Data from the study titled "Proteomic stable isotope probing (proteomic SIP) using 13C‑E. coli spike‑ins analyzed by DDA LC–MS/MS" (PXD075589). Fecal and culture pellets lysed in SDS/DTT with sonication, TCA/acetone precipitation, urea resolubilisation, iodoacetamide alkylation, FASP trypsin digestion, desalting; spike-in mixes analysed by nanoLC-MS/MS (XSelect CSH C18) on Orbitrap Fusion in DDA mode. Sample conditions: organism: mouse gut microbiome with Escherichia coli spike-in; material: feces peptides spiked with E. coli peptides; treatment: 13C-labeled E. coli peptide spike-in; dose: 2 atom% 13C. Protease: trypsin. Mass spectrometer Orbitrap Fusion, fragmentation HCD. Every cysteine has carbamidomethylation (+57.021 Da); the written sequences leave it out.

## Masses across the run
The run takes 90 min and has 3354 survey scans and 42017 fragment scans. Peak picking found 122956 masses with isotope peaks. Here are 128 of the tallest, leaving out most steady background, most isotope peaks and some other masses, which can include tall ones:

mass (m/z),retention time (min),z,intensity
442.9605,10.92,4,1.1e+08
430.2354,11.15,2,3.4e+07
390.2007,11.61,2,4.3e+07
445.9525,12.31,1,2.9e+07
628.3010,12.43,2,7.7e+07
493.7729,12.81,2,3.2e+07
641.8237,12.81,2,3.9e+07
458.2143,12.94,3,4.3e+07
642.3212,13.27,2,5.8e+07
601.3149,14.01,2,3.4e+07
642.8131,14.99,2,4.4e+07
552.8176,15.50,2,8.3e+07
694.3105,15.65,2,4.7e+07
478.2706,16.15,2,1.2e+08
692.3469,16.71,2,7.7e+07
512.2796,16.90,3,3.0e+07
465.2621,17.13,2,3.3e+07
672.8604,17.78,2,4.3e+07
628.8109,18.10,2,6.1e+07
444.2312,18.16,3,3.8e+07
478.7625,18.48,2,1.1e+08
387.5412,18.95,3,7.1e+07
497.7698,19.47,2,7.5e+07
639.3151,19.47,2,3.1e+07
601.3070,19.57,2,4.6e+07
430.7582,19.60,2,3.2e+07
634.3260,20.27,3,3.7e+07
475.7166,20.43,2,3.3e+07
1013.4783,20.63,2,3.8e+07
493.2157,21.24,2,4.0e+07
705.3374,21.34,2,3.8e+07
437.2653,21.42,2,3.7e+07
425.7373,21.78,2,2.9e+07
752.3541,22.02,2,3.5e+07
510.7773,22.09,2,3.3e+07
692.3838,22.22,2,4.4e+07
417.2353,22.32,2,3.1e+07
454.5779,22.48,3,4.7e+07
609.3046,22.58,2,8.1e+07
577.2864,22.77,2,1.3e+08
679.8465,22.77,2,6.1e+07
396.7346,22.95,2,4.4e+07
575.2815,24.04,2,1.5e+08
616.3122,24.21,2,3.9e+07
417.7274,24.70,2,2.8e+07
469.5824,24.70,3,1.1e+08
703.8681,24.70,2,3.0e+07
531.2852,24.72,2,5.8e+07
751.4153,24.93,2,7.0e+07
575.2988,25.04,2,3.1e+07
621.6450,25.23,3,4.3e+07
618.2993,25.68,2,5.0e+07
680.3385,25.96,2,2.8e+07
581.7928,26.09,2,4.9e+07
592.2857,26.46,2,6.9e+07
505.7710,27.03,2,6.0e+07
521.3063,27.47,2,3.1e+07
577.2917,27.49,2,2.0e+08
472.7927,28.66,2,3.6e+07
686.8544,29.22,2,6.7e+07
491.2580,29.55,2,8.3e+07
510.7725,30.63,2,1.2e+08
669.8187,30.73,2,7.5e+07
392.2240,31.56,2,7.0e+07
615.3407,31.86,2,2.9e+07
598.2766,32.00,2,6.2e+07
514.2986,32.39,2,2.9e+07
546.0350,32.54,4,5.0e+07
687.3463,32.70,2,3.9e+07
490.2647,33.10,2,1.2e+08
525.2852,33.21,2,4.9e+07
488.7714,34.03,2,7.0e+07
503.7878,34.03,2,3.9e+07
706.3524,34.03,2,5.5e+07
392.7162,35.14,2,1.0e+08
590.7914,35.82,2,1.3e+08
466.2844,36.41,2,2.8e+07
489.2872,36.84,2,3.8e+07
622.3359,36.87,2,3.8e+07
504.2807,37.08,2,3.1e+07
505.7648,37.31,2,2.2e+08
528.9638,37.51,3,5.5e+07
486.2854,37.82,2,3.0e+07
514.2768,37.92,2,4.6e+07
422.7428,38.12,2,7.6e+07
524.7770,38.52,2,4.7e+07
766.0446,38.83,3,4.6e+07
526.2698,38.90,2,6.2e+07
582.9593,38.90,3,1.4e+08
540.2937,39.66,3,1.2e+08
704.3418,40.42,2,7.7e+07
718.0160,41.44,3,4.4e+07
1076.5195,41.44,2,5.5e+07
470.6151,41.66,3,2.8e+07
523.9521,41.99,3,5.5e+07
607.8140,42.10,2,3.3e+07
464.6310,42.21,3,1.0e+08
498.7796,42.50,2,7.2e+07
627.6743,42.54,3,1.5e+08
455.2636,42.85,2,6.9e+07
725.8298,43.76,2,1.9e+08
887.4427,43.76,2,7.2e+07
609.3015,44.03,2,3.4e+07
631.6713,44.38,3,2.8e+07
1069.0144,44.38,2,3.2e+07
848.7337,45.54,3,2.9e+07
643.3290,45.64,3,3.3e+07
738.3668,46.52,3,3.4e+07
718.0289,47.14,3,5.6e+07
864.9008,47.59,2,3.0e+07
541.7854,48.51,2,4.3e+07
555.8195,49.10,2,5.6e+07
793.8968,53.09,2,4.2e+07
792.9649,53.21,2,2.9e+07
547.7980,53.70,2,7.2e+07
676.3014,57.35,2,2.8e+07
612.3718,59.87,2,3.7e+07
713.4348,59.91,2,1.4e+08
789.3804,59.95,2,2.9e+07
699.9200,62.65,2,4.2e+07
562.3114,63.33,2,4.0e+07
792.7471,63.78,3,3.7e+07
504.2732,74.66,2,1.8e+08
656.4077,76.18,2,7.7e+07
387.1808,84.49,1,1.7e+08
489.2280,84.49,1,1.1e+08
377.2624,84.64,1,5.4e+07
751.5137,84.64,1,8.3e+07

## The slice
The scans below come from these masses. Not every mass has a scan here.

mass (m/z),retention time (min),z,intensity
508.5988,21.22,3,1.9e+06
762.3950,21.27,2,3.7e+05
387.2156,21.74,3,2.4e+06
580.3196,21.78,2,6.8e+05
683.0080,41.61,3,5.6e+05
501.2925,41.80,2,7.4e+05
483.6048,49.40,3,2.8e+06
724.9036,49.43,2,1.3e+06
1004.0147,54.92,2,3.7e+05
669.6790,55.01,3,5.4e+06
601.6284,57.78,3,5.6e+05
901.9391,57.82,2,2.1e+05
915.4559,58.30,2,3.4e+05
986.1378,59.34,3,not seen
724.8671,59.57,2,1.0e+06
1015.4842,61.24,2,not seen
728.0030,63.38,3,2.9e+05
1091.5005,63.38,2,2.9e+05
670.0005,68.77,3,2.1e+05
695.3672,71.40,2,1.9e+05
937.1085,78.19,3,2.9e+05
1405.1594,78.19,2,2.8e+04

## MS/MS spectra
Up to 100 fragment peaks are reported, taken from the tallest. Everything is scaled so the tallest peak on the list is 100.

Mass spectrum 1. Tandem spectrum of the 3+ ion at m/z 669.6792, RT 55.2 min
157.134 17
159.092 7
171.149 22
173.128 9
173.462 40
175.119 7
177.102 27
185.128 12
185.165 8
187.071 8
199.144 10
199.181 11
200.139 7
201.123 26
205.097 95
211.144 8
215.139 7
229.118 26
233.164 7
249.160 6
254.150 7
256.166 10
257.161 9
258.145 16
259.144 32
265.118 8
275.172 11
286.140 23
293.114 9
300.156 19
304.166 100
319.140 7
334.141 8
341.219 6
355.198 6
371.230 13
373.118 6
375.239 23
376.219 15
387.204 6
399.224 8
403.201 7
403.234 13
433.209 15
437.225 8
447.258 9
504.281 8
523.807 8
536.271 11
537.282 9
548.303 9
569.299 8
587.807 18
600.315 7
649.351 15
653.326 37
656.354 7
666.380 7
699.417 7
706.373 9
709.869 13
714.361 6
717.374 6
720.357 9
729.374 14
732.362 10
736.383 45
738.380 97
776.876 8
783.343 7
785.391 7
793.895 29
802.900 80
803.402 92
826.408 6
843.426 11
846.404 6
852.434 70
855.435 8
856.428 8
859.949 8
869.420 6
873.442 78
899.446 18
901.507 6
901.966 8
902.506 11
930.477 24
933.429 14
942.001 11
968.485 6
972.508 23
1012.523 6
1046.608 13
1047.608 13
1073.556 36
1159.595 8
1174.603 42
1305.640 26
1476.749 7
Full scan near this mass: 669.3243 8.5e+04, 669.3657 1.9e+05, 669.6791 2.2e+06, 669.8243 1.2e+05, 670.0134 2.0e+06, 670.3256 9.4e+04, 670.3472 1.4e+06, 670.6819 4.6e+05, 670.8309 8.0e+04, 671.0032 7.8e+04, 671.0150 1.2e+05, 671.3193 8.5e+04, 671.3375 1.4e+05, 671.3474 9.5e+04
Peaks accounted for:
| m/z | ion |
|---|---|
| 275.172 | y2 |
| 376.219 | y3 |
| 447.258 | y4 |
| 548.303 | y5 |
| 649.351 | y6 |
| 736.383 | y7 |
| 873.442 | y8 |
| 437.225 | y8(2+) |
| 972.508 | y9 |
| 1073.556 | y10 |
| 537.282 | y10(2+) |
| 1174.603 | y11 |
| 587.807 | y11(2+) |
| 1305.640 | y12 |
| 653.326 | y12(2+) |
| 709.869 | y13(2+) |
| 738.380 | y14(2+) |
| 802.900 | y15(2+) |
| 852.434 | y16(2+) |
| 901.966 | y17(2+) |
| 930.477 | y18(2+) |
| 205.097 | b2 |
| 304.166 | b3 |
| 403.234 | b4 |
| 257.161 | y2-H2O |
| 258.145 | y2-NH3 |
| 855.435 | y8-H2O |
| 729.374 | y14-H2O(2+) |
| 793.895 | y15-H2O(2+) |
| 843.426 | y16-H2O(2+) |
| 177.102 | a2 |
| 375.239 | a4 |
| 171.149 | VV-CO internal |
| 173.128 | TV-CO internal |
| 187.071 | EG internal |
| 199.144 | VV internal |
| 201.123 | TV internal |
| 229.118 | VE internal |
| 256.166 | GVV internal |
| 286.140 | VEG internal |
| 300.156 | EGL internal |
| 334.141 | MTT internal |
| 399.224 | VEGL internal |
| 403.201 | GLMT internal |
| 433.209 | MTTV internal |
| 803.402 | y15(2+)+i |
Putative peptide: FGVVEGLMTTVHSTTATQK [near certain]

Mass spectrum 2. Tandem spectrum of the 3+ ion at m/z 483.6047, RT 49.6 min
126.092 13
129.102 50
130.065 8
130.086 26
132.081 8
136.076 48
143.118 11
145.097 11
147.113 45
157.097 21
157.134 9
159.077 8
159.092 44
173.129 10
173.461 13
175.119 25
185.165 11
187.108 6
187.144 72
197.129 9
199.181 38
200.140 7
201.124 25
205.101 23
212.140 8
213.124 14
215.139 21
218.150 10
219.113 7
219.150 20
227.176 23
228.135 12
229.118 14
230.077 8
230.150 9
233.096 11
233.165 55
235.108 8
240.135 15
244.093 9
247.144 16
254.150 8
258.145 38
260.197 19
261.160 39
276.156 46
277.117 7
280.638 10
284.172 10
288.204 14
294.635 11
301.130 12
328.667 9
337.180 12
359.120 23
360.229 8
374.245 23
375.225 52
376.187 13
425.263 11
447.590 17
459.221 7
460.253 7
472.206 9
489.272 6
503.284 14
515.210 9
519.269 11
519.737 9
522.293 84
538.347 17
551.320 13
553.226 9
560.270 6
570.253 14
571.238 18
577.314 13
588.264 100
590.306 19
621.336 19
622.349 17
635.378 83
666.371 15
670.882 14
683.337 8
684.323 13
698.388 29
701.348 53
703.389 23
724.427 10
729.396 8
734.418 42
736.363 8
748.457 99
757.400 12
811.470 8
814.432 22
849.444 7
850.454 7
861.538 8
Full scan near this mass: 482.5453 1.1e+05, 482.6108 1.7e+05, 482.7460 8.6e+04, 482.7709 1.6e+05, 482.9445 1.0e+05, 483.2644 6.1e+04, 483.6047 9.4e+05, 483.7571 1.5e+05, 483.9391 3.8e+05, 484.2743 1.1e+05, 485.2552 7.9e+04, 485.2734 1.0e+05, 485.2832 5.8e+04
Peaks accounted for:
| m/z | ion |
|---|---|
| 147.113 | y1 |
| 276.156 | y2 |
| 375.225 | y3 |
| 522.293 | y4 |
| 635.378 | y5 |
| 748.457 | y6 |
| 861.538 | y7 |
| 230.150 | b2 |
| 459.221 | b4 |
| 588.264 | b5 |
| 294.635 | b5(2+) |
| 701.348 | b6 |
| 814.432 | b7 |
| 129.102 | y1-H2O |
| 130.086 | y1-NH3 |
| 258.145 | y2-H2O |
| 212.140 | b2-H2O |
| 213.124 | b2-NH3 |
| 570.253 | b5-H2O |
| 571.238 | b5-NH3 |
| 683.337 | b6-H2O |
| 684.323 | b6-NH3 |
| 560.270 | a5 |
| 359.120 | DNE internal |
| 360.229 | LFV internal |
| 374.245 | LLF internal |
| 376.187 | FVE internal |
| 472.206 | DNEI internal |
| 489.272 | LFVE internal |
Putative peptide: TKDNEILLFVEK [near certain]

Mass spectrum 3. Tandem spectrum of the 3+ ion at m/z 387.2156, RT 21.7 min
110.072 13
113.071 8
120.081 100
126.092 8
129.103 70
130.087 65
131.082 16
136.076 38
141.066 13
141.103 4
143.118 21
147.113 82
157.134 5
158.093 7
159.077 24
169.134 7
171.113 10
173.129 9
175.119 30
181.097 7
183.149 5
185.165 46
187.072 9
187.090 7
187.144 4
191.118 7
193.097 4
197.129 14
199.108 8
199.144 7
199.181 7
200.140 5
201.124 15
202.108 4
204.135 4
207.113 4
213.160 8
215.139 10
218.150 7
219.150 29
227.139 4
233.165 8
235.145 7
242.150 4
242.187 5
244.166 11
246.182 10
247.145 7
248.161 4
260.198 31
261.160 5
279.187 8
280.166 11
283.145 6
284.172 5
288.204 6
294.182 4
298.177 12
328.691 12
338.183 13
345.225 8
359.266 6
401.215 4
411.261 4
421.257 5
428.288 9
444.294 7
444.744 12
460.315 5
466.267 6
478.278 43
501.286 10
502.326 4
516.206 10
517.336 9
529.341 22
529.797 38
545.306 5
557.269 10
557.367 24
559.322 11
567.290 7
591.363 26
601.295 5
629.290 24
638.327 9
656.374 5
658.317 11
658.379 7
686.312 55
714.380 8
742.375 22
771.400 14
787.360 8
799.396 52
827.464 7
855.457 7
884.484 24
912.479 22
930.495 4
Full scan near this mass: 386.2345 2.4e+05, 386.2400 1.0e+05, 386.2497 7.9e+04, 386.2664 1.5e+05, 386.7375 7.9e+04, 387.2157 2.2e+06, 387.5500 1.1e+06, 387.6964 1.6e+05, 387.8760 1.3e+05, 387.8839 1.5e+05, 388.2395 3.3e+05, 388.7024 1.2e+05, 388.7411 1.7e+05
Peaks accounted for:
| m/z | ion |
|---|---|
| 147.113 | y1 |
| 260.198 | y2 |
| 187.144 | y3(2+) |
| 502.326 | y4 |
| 444.744 | y7(2+) |
| 501.286 | y8(2+) |
| 529.797 | y9(2+) |
| 159.077 | b2 |
| 658.317 | b6 |
| 787.360 | b7 |
| 129.103 | y1-H2O |
| 130.087 | y1-NH3 |
| 242.187 | y2-H2O |
| 141.066 | b2-H2O |
| 131.082 | a2 |
| 244.166 | a3 |
| 516.206 | DRDE internal |
Putative peptide: TGIDRDELLK [near certain]

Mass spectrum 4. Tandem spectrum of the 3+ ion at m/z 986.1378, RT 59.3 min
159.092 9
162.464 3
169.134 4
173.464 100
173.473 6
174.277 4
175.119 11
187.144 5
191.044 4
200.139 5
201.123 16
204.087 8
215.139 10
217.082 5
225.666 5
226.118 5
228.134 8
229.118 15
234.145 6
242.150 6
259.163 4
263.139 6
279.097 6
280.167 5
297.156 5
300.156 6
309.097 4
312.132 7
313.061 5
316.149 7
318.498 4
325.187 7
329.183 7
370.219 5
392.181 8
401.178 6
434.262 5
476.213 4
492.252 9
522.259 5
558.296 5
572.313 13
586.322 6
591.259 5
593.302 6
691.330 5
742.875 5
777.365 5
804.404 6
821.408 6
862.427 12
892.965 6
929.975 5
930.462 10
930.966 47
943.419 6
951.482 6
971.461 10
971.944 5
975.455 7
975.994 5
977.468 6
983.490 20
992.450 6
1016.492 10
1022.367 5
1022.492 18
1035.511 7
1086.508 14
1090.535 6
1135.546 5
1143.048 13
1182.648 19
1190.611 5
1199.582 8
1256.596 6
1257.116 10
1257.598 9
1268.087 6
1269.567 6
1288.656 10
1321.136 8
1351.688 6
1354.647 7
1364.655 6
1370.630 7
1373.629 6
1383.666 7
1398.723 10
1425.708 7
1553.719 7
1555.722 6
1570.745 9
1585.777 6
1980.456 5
Peaks accounted for:
| m/z | ion |
|---|---|
| 234.145 | y2 |
| 434.262 | y4 |
| 821.408 | y8 |
| 1288.656 | y12 |
| 1425.708 | y13 |
| 971.461 | y17(2+) |
| 1086.508 | y19(2+) |
| 1143.048 | y20(2+) |
| 1199.582 | y21(2+) |
| 1256.596 | y23(2+) |
| 1321.136 | y24(2+) |
| 1364.655 | y25(2+) |
| 229.118 | b2 |
| 316.149 | b3 |
| 804.404 | y8-NH3 |
| 201.123 | a2 |
| 159.092 | imm W |
Putative peptide: VESEGGLIETWN[Deamidated]SQHPELQCAGVTVSK [likely]; or VESEGGLIETWNSQ[Deamidated]HPELQCAGVTVSK [long shot]
The peaks do not settle the modification site.

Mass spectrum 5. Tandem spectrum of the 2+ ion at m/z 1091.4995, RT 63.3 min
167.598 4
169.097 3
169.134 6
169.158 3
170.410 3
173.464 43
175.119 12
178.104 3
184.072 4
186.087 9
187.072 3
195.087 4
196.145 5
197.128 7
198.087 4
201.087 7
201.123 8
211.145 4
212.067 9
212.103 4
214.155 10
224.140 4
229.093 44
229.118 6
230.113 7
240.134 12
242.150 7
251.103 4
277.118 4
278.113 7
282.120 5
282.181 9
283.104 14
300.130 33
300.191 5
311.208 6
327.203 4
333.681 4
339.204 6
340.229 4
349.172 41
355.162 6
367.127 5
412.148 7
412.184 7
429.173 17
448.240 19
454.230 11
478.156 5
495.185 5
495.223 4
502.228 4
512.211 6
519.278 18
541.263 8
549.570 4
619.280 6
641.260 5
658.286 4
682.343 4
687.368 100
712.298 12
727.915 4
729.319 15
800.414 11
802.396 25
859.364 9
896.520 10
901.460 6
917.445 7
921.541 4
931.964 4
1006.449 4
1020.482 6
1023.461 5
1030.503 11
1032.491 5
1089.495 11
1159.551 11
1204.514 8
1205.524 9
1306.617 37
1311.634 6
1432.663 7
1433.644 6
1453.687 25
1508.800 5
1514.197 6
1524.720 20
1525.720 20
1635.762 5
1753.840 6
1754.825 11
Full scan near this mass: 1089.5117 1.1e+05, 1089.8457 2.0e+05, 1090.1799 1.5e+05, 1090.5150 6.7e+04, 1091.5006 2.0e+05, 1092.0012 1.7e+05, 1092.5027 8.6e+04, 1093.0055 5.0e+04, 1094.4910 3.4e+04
Peaks accounted for:
| m/z | ion |
|---|---|
| 349.172 | y3 |
| 448.240 | y4 |
| 519.278 | y5 |
| 687.368 | y7 |
| 802.396 | y8 |
| 901.460 | y9 |
| 1030.503 | y10 |
| 1159.551 | y11 |
| 1306.617 | y12 |
| 1453.687 | y13 |
| 1524.720 | y14 |
| 1753.840 | y16 |
| 229.093 | b2 |
| 300.130 | b3 |
| 429.173 | b4 |
| 658.286 | b6 |
| 729.319 | b7 |
| 1023.461 | b9 |
| 1635.762 | y15-NH3 |
| 212.067 | b2-NH3 |
| 282.120 | b3-H2O |
| 283.104 | b3-NH3 |
| 412.148 | b4-NH3 |
| 512.211 | b5-H2O |
| 859.364 | b8-NH3 |
| 169.097 | PA internal |
| 186.087 | NA internal |
| 201.087 | AE internal |
| 201.123 | EV-CO internal |
| 212.103 | TQ-H2O internal |
| 229.118 | EV internal |
| 230.113 | TQ internal |
| 240.134 | PAA internal |
| 242.150 | AAV internal |
| 277.118 | FE internal |
| 339.204 | PAAV internal |
| 355.162 | DPAA internal |
| 495.223 | AFFE internal |
| 541.263 | PAAVSD internal |
| 1525.720 | y14+i |
Putative peptide: NNAETQAFFEEVDPAAVSDK [near certain]

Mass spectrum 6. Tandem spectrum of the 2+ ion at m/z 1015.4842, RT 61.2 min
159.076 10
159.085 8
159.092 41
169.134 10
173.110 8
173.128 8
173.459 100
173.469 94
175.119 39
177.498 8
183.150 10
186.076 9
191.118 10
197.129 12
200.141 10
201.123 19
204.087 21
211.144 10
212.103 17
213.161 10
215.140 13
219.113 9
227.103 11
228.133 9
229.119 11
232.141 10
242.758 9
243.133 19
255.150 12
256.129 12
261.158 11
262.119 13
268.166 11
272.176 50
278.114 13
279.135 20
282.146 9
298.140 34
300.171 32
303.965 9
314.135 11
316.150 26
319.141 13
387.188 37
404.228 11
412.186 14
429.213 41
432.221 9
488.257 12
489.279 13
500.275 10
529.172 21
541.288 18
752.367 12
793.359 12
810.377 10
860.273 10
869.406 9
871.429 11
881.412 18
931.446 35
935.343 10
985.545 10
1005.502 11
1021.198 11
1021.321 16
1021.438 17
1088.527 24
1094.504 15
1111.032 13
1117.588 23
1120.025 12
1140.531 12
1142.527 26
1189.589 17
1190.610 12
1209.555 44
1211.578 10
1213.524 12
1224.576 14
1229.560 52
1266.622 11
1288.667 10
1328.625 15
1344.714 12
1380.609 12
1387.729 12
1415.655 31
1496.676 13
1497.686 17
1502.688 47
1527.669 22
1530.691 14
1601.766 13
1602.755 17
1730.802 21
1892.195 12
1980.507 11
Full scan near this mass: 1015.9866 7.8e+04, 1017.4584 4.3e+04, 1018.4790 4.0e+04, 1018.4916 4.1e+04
Peaks accounted for:
| m/z | ion |
|---|---|
| 175.119 | y1 |
| 488.257 | y4 |
| 752.367 | y6 |
| 881.412 | y7 |
| 1142.527 | y9 |
| 1229.560 | y10 |
| 1328.625 | y11 |
| 1415.655 | y12 |
| 1502.688 | y13 |
| 1601.766 | y14 |
| 1730.802 | y15 |
| 300.171 | b2 |
| 429.213 | b3 |
| 272.176 | a2 |
| 298.140 | EVS-H2O internal |
| 316.150 | EVS internal |
| 159.092 | imm W |
Putative peptide: WLEVSSVSNFETYQANR [near certain]

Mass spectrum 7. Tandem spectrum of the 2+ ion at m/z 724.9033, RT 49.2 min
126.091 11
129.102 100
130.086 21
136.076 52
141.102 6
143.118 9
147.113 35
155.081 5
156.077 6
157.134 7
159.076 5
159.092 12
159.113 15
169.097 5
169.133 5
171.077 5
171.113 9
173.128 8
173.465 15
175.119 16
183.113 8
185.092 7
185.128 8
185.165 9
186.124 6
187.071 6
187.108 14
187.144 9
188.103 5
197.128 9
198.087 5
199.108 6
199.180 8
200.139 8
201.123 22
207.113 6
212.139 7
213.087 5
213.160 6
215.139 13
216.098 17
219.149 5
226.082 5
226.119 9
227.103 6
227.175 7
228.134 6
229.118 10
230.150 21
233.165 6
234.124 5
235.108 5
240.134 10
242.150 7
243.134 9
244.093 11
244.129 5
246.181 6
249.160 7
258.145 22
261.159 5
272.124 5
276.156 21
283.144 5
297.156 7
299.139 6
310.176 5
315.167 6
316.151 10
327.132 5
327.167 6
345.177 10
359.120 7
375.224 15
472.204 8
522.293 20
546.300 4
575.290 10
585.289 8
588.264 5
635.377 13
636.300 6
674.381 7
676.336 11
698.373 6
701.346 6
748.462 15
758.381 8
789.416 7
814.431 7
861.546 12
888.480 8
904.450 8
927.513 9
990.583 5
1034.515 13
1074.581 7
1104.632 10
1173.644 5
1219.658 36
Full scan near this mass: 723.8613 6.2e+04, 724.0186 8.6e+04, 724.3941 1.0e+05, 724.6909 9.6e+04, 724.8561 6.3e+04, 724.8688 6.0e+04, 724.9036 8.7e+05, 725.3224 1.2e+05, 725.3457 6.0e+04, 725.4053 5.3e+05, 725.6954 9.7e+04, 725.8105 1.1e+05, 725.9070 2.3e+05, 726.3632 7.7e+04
Same neutral mass as scan 2, at another charge and at about the same time. The peaks in common include scan 2's b7, y1, y2, y3, y4, y5, y6 and y7.
Peaks accounted for:
| m/z | ion |
|---|---|
| 147.113 | y1 |
| 276.156 | y2 |
| 375.224 | y3 |
| 522.293 | y4 |
| 635.377 | y5 |
| 748.462 | y6 |
| 861.546 | y7 |
| 990.583 | y8 |
| 1104.632 | y9 |
| 1219.658 | y10 |
| 674.381 | y11(2+) |
| 230.150 | b2 |
| 345.177 | b3 |
| 588.264 | b5 |
| 701.346 | b6 |
| 814.431 | b7 |
| 927.513 | b8 |
| 1074.581 | b9 |
| 1173.644 | b10 |
| 129.102 | y1-H2O |
| 130.086 | y1-NH3 |
| 258.145 | y2-H2O |
| 212.139 | b2-H2O |
| 327.167 | b3-H2O |
| 359.120 | DNE internal |
| 472.204 | DNEI internal |
Putative peptide: TKDNEILLFVEK [near certain]

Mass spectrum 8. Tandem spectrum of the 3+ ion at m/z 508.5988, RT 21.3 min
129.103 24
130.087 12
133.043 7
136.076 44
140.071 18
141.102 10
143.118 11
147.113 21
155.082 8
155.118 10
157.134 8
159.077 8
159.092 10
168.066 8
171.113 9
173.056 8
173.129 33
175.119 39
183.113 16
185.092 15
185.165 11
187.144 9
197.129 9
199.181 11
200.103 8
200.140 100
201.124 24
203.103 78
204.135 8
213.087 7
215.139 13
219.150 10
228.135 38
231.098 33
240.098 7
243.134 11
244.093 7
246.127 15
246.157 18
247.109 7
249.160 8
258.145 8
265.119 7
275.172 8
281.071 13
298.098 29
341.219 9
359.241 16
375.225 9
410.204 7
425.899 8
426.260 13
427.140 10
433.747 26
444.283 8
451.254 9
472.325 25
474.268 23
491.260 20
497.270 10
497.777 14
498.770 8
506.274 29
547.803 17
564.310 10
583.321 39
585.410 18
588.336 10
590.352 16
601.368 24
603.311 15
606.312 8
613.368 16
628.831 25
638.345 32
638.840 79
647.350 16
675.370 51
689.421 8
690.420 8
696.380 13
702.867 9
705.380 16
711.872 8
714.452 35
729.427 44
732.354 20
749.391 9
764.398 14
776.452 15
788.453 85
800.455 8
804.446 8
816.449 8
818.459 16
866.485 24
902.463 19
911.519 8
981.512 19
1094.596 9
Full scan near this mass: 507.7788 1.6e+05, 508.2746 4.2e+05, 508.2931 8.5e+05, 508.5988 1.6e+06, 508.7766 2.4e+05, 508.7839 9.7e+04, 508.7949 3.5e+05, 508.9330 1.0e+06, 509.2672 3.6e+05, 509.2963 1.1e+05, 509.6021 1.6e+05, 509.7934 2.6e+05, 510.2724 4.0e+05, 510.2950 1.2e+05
Peaks accounted for:
| m/z | ion |
|---|---|
| 175.119 | y1 |
| 246.157 | y2 |
| 359.241 | y3 |
| 472.325 | y4 |
| 601.368 | y5 |
| 729.427 | y6 |
| 866.485 | y7 |
| 433.747 | y7(2+) |
| 981.512 | y8 |
| 491.260 | y8(2+) |
| 1094.596 | y9 |
| 547.803 | y9(2+) |
| 583.321 | y10(2+) |
| 647.350 | y11(2+) |
| 711.872 | y12(2+) |
| 231.098 | b2 |
| 638.345 | y11-H2O(2+) |
| 638.840 | y11-NH3(2+) |
| 702.867 | y12-H2O(2+) |
| 213.087 | b2-H2O |
| 203.103 | a2 |
Putative peptide: TEQALDHQELIAR [near certain]

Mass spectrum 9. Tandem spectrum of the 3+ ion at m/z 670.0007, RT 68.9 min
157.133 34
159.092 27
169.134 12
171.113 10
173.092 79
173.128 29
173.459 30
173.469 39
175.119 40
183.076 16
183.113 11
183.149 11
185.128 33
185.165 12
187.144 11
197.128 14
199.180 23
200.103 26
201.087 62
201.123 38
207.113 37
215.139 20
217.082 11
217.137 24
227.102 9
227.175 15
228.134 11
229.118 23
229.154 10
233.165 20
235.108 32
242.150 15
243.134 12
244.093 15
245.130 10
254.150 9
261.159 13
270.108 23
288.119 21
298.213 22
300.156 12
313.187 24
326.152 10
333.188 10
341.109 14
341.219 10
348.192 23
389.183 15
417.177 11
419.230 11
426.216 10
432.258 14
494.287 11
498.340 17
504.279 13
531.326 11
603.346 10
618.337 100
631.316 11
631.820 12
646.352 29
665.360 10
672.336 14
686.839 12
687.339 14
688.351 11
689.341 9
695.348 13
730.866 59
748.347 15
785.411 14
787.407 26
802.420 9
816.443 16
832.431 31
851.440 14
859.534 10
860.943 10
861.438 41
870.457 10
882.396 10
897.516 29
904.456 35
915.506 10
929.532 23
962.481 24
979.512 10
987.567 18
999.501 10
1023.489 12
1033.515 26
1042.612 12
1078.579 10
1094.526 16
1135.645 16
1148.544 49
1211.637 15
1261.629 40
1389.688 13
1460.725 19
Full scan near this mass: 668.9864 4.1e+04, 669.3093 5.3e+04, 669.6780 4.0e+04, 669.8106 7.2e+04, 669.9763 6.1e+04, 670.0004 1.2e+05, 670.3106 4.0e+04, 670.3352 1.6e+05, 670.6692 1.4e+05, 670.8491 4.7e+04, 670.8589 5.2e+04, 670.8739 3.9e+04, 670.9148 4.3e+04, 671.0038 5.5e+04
Peaks accounted for:
| m/z | ion |
|---|---|
| 504.279 | y4 |
| 748.347 | y6 |
| 861.438 | y7 |
| 962.481 | y8 |
| 1033.515 | y9 |
| 1148.544 | y10 |
| 1261.629 | y11 |
| 631.316 | y11(2+) |
| 695.348 | y12(2+) |
| 1460.725 | y13 |
| 730.866 | y13(2+) |
| 787.407 | y14(2+) |
| 860.943 | y15(2+) |
| 904.456 | y16(2+) |
| 201.087 | b2 |
| 288.119 | b3 |
| 1389.688 | b13 |
| 686.839 | y12-NH3(2+) |
| 183.076 | b2-H2O |
| 270.108 | b3-H2O |
| 417.177 | b4-H2O |
| 173.092 | a2 |
| 300.156 | IDA internal |
| 313.187 | IAQ internal |
| 348.192 | SFI internal |
| 419.230 | SFIA internal |
| 631.820 | y11(2+)+i |
| 687.339 | y12-NH3(2+)+i |
Putative peptide: AESFIAQIDATLEDNKDK [near certain]

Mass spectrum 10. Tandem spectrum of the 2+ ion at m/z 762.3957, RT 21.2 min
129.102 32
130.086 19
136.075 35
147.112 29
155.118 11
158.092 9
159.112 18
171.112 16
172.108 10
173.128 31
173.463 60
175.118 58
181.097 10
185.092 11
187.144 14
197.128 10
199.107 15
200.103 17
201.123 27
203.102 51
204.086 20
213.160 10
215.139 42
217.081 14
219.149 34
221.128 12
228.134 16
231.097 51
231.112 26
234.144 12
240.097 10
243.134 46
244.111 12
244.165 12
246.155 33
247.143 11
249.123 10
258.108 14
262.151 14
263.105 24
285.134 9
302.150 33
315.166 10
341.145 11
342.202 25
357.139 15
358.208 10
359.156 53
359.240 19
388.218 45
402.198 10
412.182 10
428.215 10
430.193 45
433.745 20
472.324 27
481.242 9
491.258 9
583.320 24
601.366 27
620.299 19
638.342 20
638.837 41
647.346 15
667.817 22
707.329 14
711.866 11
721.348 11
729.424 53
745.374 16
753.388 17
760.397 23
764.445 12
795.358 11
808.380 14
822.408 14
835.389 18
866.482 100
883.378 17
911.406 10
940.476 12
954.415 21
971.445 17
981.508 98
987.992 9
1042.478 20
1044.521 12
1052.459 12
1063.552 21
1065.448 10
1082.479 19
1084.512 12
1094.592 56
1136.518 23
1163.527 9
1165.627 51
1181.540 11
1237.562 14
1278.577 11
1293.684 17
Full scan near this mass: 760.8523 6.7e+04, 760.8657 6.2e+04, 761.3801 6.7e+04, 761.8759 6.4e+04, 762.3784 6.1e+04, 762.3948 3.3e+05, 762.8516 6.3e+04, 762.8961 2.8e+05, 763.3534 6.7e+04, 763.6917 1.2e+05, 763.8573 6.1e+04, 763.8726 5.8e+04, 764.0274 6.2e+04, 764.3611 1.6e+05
The same neutral mass as scan 8, in a different charge state and at about the same time. Shared peaks include scan 8's y7, y7(2+), y8, y8(2+), y9, y10(2+), y11(2+) and y12(2+).
Peaks accounted for:
| m/z | ion |
|---|---|
| 175.118 | y1 |
| 246.155 | y2 |
| 359.240 | y3 |
| 472.324 | y4 |
| 601.366 | y5 |
| 729.424 | y6 |
| 866.482 | y7 |
| 433.745 | y7(2+) |
| 981.508 | y8 |
| 491.258 | y8(2+) |
| 1094.592 | y9 |
| 1165.627 | y10 |
| 583.320 | y10(2+) |
| 1293.684 | y11 |
| 647.346 | y11(2+) |
| 711.866 | y12(2+) |
| 231.097 | b2 |
| 359.156 | b3 |
| 430.193 | b4 |
| 795.358 | b7 |
| 1052.459 | b9 |
| 158.092 | y1-NH3 |
| 638.342 | y11-H2O(2+) |
| 638.837 | y11-NH3(2+) |
| 341.145 | b3-H2O |
| 412.182 | b4-H2O |
| 203.102 | a2 |
| 402.198 | a4 |
| 753.388 | parent-H2O(2+) |
| 172.108 | QA-CO internal |
| 200.103 | QA internal |
| 215.139 | EL-CO internal |
| 240.097 | EQ-H2O internal |
| 243.134 | EL internal |
| 258.108 | EQ internal |
| 428.215 | QALD internal |
Putative peptide: TEQALDHQELIAR [near certain]

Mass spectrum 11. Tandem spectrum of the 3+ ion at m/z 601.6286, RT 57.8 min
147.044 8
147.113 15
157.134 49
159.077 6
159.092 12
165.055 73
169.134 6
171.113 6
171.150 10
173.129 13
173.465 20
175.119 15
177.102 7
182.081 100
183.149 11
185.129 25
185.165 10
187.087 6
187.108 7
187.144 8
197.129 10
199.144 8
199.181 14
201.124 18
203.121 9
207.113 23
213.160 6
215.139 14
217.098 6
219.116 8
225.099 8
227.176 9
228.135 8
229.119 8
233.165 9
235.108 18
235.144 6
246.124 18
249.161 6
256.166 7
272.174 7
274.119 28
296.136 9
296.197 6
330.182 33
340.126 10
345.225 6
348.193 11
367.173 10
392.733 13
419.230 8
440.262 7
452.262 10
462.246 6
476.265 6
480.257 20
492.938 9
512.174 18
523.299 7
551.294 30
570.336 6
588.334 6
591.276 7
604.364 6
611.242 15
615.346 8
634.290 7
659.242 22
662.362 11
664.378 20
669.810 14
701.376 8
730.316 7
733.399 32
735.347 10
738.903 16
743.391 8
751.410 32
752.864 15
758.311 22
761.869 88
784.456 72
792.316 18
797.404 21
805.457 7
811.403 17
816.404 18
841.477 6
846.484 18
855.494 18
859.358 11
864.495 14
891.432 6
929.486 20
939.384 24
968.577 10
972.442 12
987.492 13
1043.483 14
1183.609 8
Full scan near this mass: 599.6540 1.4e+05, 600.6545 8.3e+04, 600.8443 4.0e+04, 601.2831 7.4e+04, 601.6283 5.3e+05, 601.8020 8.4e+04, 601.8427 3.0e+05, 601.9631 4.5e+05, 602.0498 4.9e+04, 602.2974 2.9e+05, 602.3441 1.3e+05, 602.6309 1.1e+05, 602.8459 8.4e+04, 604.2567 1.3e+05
Peaks accounted for:
| m/z | ion |
|---|---|
| 182.081 | y1 |
| 792.316 | y7 |
| 939.384 | y8 |
| 185.129 | b2 |
| 256.166 | b3 |
| 480.257 | b5 |
| 551.294 | b6 |
| 664.378 | b7 |
| 751.410 | b8 |
| 864.495 | b9 |
| 1183.609 | b12 |
| 761.869 | b15(2+) |
| 811.403 | b16(2+) |
| 462.246 | b5-H2O |
| 733.399 | b8-H2O |
| 846.484 | b9-H2O |
| 752.864 | b15-H2O(2+) |
| 157.134 | a2 |
| 452.262 | a5 |
| 523.299 | a6 |
| 296.136 | ASH internal |
| 330.182 | SIF-H2O internal |
| 340.126 | DHS internal |
| 348.193 | SIF internal |
| 367.173 | ASHA internal |
Putative peptide: ALASHALSIFGDHSDVY [near certain]

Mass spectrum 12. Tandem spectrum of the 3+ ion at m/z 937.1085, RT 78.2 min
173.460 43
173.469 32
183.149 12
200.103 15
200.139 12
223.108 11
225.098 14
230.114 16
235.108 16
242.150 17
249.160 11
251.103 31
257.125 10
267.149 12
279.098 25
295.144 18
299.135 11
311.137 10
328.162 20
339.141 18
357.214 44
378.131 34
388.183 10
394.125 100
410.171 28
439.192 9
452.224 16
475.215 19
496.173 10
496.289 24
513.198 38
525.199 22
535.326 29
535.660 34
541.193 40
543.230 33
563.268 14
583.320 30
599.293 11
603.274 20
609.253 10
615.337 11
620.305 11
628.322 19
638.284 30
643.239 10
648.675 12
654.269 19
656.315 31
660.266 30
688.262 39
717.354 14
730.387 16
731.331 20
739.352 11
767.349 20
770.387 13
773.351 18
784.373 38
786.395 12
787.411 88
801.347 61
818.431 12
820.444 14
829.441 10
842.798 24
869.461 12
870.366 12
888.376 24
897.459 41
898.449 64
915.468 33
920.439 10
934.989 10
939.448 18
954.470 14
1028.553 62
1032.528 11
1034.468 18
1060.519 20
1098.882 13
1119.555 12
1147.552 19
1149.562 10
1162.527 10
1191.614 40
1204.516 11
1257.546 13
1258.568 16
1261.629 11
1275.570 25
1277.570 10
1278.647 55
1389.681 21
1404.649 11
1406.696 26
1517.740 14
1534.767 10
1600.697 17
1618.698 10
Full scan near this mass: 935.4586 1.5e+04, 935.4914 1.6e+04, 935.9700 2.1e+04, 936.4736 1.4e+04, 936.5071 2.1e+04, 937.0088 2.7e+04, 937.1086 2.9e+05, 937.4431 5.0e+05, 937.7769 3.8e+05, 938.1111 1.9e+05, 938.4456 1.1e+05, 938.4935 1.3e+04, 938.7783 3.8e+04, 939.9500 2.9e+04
Peaks accounted for:
| m/z | ion |
|---|---|
| 496.289 | y4 |
| 583.320 | y5 |
| 730.387 | y6 |
| 787.411 | y7 |
| 915.468 | y8 |
| 1028.553 | y9 |
| 1191.614 | y10 |
| 1278.647 | y11 |
| 1406.696 | y12 |
| 1534.767 | y13 |
| 279.098 | b2 |
| 394.125 | b3 |
| 541.193 | b4 |
| 688.262 | b5 |
| 801.347 | b6 |
| 888.376 | b7 |
| 1204.516 | b10 |
| 1618.698 | b14 |
| 770.387 | y7-NH3 |
| 897.459 | y8-H2O |
| 898.449 | y8-NH3 |
| 1261.629 | y11-NH3 |
| 1389.681 | y12-NH3 |
| 1517.740 | y13-NH3 |
| 870.366 | b7-H2O |
| 1257.546 | b11-H2O |
| 1600.697 | b14-H2O |
| 251.103 | a2 |
| 513.198 | a4 |
| 660.266 | a5 |
| 773.351 | a6 |
| 200.103 | QA internal |
| 225.098 | SH internal |
| 230.114 | TQ internal |
| 235.108 | FS internal |
| 242.150 | LQ internal |
| 257.125 | QQ internal |
| 267.149 | FF-CO internal |
| 295.144 | FF internal |
| 328.162 | QAQ internal |
| 339.141 | SHN internal |
| 378.131 | DDF internal |
| 388.183 | STQA internal |
| 410.171 | DFF internal |
| 452.224 | SHNI internal |
| 525.199 | DDFF internal |
Putative peptide: YDDFFLSSTQAQQSYLQGFSHNIL [near certain]

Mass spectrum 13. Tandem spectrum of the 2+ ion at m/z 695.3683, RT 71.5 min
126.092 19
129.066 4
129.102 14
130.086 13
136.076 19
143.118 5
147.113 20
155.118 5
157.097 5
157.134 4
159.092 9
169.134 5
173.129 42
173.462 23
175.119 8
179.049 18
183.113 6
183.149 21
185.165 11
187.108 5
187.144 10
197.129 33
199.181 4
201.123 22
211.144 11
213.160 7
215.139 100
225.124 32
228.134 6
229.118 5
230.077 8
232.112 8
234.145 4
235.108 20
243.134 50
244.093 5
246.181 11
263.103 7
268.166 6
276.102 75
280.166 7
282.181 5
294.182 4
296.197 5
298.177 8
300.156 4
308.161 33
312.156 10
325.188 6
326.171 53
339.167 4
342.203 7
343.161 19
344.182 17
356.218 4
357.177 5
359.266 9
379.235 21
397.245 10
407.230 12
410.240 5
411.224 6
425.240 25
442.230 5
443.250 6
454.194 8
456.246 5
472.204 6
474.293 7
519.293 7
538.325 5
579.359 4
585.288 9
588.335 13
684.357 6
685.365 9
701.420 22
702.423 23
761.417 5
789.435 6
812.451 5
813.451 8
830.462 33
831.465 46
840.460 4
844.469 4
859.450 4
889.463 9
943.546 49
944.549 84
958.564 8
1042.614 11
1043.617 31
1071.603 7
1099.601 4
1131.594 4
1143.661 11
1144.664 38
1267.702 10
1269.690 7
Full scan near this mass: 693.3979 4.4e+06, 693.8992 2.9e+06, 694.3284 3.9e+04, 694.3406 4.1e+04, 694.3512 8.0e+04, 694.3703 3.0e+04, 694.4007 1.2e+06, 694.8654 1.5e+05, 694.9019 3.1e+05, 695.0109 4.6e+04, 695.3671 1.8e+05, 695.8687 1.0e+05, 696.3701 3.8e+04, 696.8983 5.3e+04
Peaks accounted for:
| m/z | ion |
|---|---|
| 147.113 | y1 |
| 246.181 | y2 |
| 359.266 | y3 |
| 474.293 | y4 |
| 588.335 | y5 |
| 701.420 | y6 |
| 830.462 | y7 |
| 943.546 | y8 |
| 1042.614 | y9 |
| 129.102 | y1-H2O |
| 130.086 | y1-NH3 |
| 812.451 | y7-H2O |
Putative peptide: EMSVLELNDLVK [very likely]

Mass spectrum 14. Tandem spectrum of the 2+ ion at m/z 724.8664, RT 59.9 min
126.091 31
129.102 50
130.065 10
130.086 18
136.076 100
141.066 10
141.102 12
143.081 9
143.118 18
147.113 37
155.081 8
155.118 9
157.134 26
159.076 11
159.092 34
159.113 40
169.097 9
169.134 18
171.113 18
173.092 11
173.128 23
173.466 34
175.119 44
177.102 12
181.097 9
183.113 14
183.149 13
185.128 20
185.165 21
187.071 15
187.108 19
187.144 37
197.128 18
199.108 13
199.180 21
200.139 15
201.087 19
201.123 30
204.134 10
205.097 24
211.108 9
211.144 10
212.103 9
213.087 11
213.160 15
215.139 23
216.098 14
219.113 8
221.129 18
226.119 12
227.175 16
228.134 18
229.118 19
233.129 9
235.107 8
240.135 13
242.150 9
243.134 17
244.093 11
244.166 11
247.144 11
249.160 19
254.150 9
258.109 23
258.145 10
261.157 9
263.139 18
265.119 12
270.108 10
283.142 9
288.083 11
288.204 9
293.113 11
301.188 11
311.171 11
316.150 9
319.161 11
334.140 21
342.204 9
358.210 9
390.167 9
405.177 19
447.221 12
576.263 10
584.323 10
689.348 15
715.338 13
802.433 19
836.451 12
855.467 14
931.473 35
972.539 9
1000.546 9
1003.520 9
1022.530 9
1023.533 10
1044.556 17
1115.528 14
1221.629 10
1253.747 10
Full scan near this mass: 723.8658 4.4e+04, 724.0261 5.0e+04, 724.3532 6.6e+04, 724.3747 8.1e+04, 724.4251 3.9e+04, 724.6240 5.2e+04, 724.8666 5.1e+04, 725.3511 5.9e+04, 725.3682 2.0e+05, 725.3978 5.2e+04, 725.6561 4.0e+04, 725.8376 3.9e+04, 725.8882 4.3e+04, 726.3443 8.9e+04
Peaks accounted for:
| m/z | ion |
|---|---|
| 147.113 | y1 |
| 319.161 | y3 |
| 447.221 | y4 |
| 576.263 | y5 |
| 689.348 | y6 |
| 802.433 | y7 |
| 931.473 | y8 |
| 1044.556 | y9 |
| 205.097 | b2 |
| 334.140 | b3 |
| 405.177 | b4 |
| 129.102 | y1-H2O |
| 130.086 | y1-NH3 |
| 855.467 | b8-H2O |
| 177.102 | a2 |
Putative peptide: FGEAIELLEQGDK [near certain]

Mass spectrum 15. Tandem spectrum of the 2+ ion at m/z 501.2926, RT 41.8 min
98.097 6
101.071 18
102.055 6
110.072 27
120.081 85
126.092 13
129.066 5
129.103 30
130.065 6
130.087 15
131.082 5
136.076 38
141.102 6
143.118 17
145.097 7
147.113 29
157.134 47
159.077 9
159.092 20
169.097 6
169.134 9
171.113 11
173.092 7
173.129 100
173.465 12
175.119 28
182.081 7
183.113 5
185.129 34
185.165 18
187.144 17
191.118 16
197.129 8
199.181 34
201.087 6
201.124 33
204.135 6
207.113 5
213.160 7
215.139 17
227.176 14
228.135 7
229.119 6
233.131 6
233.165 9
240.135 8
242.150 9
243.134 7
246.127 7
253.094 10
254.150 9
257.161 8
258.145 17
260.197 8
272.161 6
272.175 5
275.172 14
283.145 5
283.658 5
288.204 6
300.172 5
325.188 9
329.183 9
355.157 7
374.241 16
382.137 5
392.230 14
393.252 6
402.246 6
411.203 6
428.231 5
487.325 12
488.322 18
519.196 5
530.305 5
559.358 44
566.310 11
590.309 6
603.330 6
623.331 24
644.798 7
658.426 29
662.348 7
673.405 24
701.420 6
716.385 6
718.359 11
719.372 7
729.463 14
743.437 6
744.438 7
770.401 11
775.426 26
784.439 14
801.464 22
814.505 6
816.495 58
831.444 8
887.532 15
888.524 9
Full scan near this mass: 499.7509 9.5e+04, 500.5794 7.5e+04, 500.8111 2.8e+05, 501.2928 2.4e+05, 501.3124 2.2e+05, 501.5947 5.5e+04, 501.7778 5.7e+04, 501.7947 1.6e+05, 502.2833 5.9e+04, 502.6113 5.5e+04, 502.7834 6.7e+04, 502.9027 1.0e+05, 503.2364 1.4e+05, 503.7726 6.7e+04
Peaks accounted for:
| m/z | ion |
|---|---|
| 147.113 | y1 |
| 275.172 | y2 |
| 374.241 | y3 |
| 487.325 | y4 |
| 673.405 | y5 |
| 801.464 | y6 |
| 201.124 | b2 |
| 329.183 | b3 |
| 129.103 | y1-H2O |
| 130.087 | y1-NH3 |
| 257.161 | y2-H2O |
| 258.145 | y2-NH3 |
| 784.439 | y6-NH3 |
| 183.113 | b2-H2O |
| 173.129 | a2 |
| 428.231 | LQW internal |
| 101.071 | imm Q |
| 159.092 | imm W |
Putative peptide: SLQWLVQK [near certain]
Likely also present: LASAVASILR, charge 2, m/z 500.81; its peaks: y1 175.119, b2 185.129, b3 272.161, y2 288.204, y4 488.322, y5 559.358, y6 658.426, y7 729.463, y8 816.495, y9 887.532

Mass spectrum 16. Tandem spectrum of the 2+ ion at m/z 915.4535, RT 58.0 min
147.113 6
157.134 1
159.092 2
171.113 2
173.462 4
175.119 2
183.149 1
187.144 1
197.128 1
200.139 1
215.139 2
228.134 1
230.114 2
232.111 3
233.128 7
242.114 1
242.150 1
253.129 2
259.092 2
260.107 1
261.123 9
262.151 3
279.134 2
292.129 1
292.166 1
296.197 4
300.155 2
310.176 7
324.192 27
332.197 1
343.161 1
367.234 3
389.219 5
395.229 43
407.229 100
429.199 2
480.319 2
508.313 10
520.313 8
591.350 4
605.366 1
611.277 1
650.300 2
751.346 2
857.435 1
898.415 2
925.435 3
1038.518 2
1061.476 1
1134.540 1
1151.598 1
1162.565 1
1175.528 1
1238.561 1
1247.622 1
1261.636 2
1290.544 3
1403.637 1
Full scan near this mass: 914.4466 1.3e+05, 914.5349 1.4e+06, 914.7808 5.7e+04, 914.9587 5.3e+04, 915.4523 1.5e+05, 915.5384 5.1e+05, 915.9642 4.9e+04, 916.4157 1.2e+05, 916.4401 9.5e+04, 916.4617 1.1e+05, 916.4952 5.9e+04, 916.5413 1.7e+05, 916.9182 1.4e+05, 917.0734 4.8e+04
Peaks accounted for:
| m/z | ion |
|---|---|
| 175.119 | y1 |
| 262.151 | y2 |
| 611.277 | y5 |
| 925.435 | y8 |
| 1038.518 | y9 |
| 1151.598 | y10 |
Putative peptide: FTGENQLISNLAYDSR via the M+2 peak [likely]

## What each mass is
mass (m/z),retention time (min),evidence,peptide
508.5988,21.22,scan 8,TEQALDHQELIAR
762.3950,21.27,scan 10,TEQALDHQELIAR
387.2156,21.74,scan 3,TGIDRDELLK
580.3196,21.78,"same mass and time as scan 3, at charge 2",TGIDRDELLK
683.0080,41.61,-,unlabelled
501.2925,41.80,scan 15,SLQWLVQK
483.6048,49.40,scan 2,TKDNEILLFVEK
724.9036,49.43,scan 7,TKDNEILLFVEK
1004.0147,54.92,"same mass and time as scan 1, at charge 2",FGVVEGLMTTVHSTTATQK
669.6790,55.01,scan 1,FGVVEGLMTTVHSTTATQK
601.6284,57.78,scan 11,ALASHALSIFGDHSDVY
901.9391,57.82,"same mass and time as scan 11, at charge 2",ALASHALSIFGDHSDVY
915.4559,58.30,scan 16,FTGENQLISNLAYDSR via the M+2 peak (uncertain)
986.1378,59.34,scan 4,VESEGGLIETWN[Deamidated]SQHPELQCAGVTVSK (site uncertain)
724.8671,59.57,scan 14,FGEAIELLEQGDK
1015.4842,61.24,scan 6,WLEVSSVSNFETYQANR
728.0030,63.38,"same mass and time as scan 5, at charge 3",NNAETQAFFEEVDPAAVSDK
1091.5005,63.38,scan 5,NNAETQAFFEEVDPAAVSDK
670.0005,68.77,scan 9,AESFIAQIDATLEDNKDK
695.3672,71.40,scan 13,EMSVLELNDLVK
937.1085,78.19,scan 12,YDDFFLSSTQAQQSYLQGFSHNIL
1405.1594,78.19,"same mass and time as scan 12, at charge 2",YDDFFLSSTQAQQSYLQGFSHNIL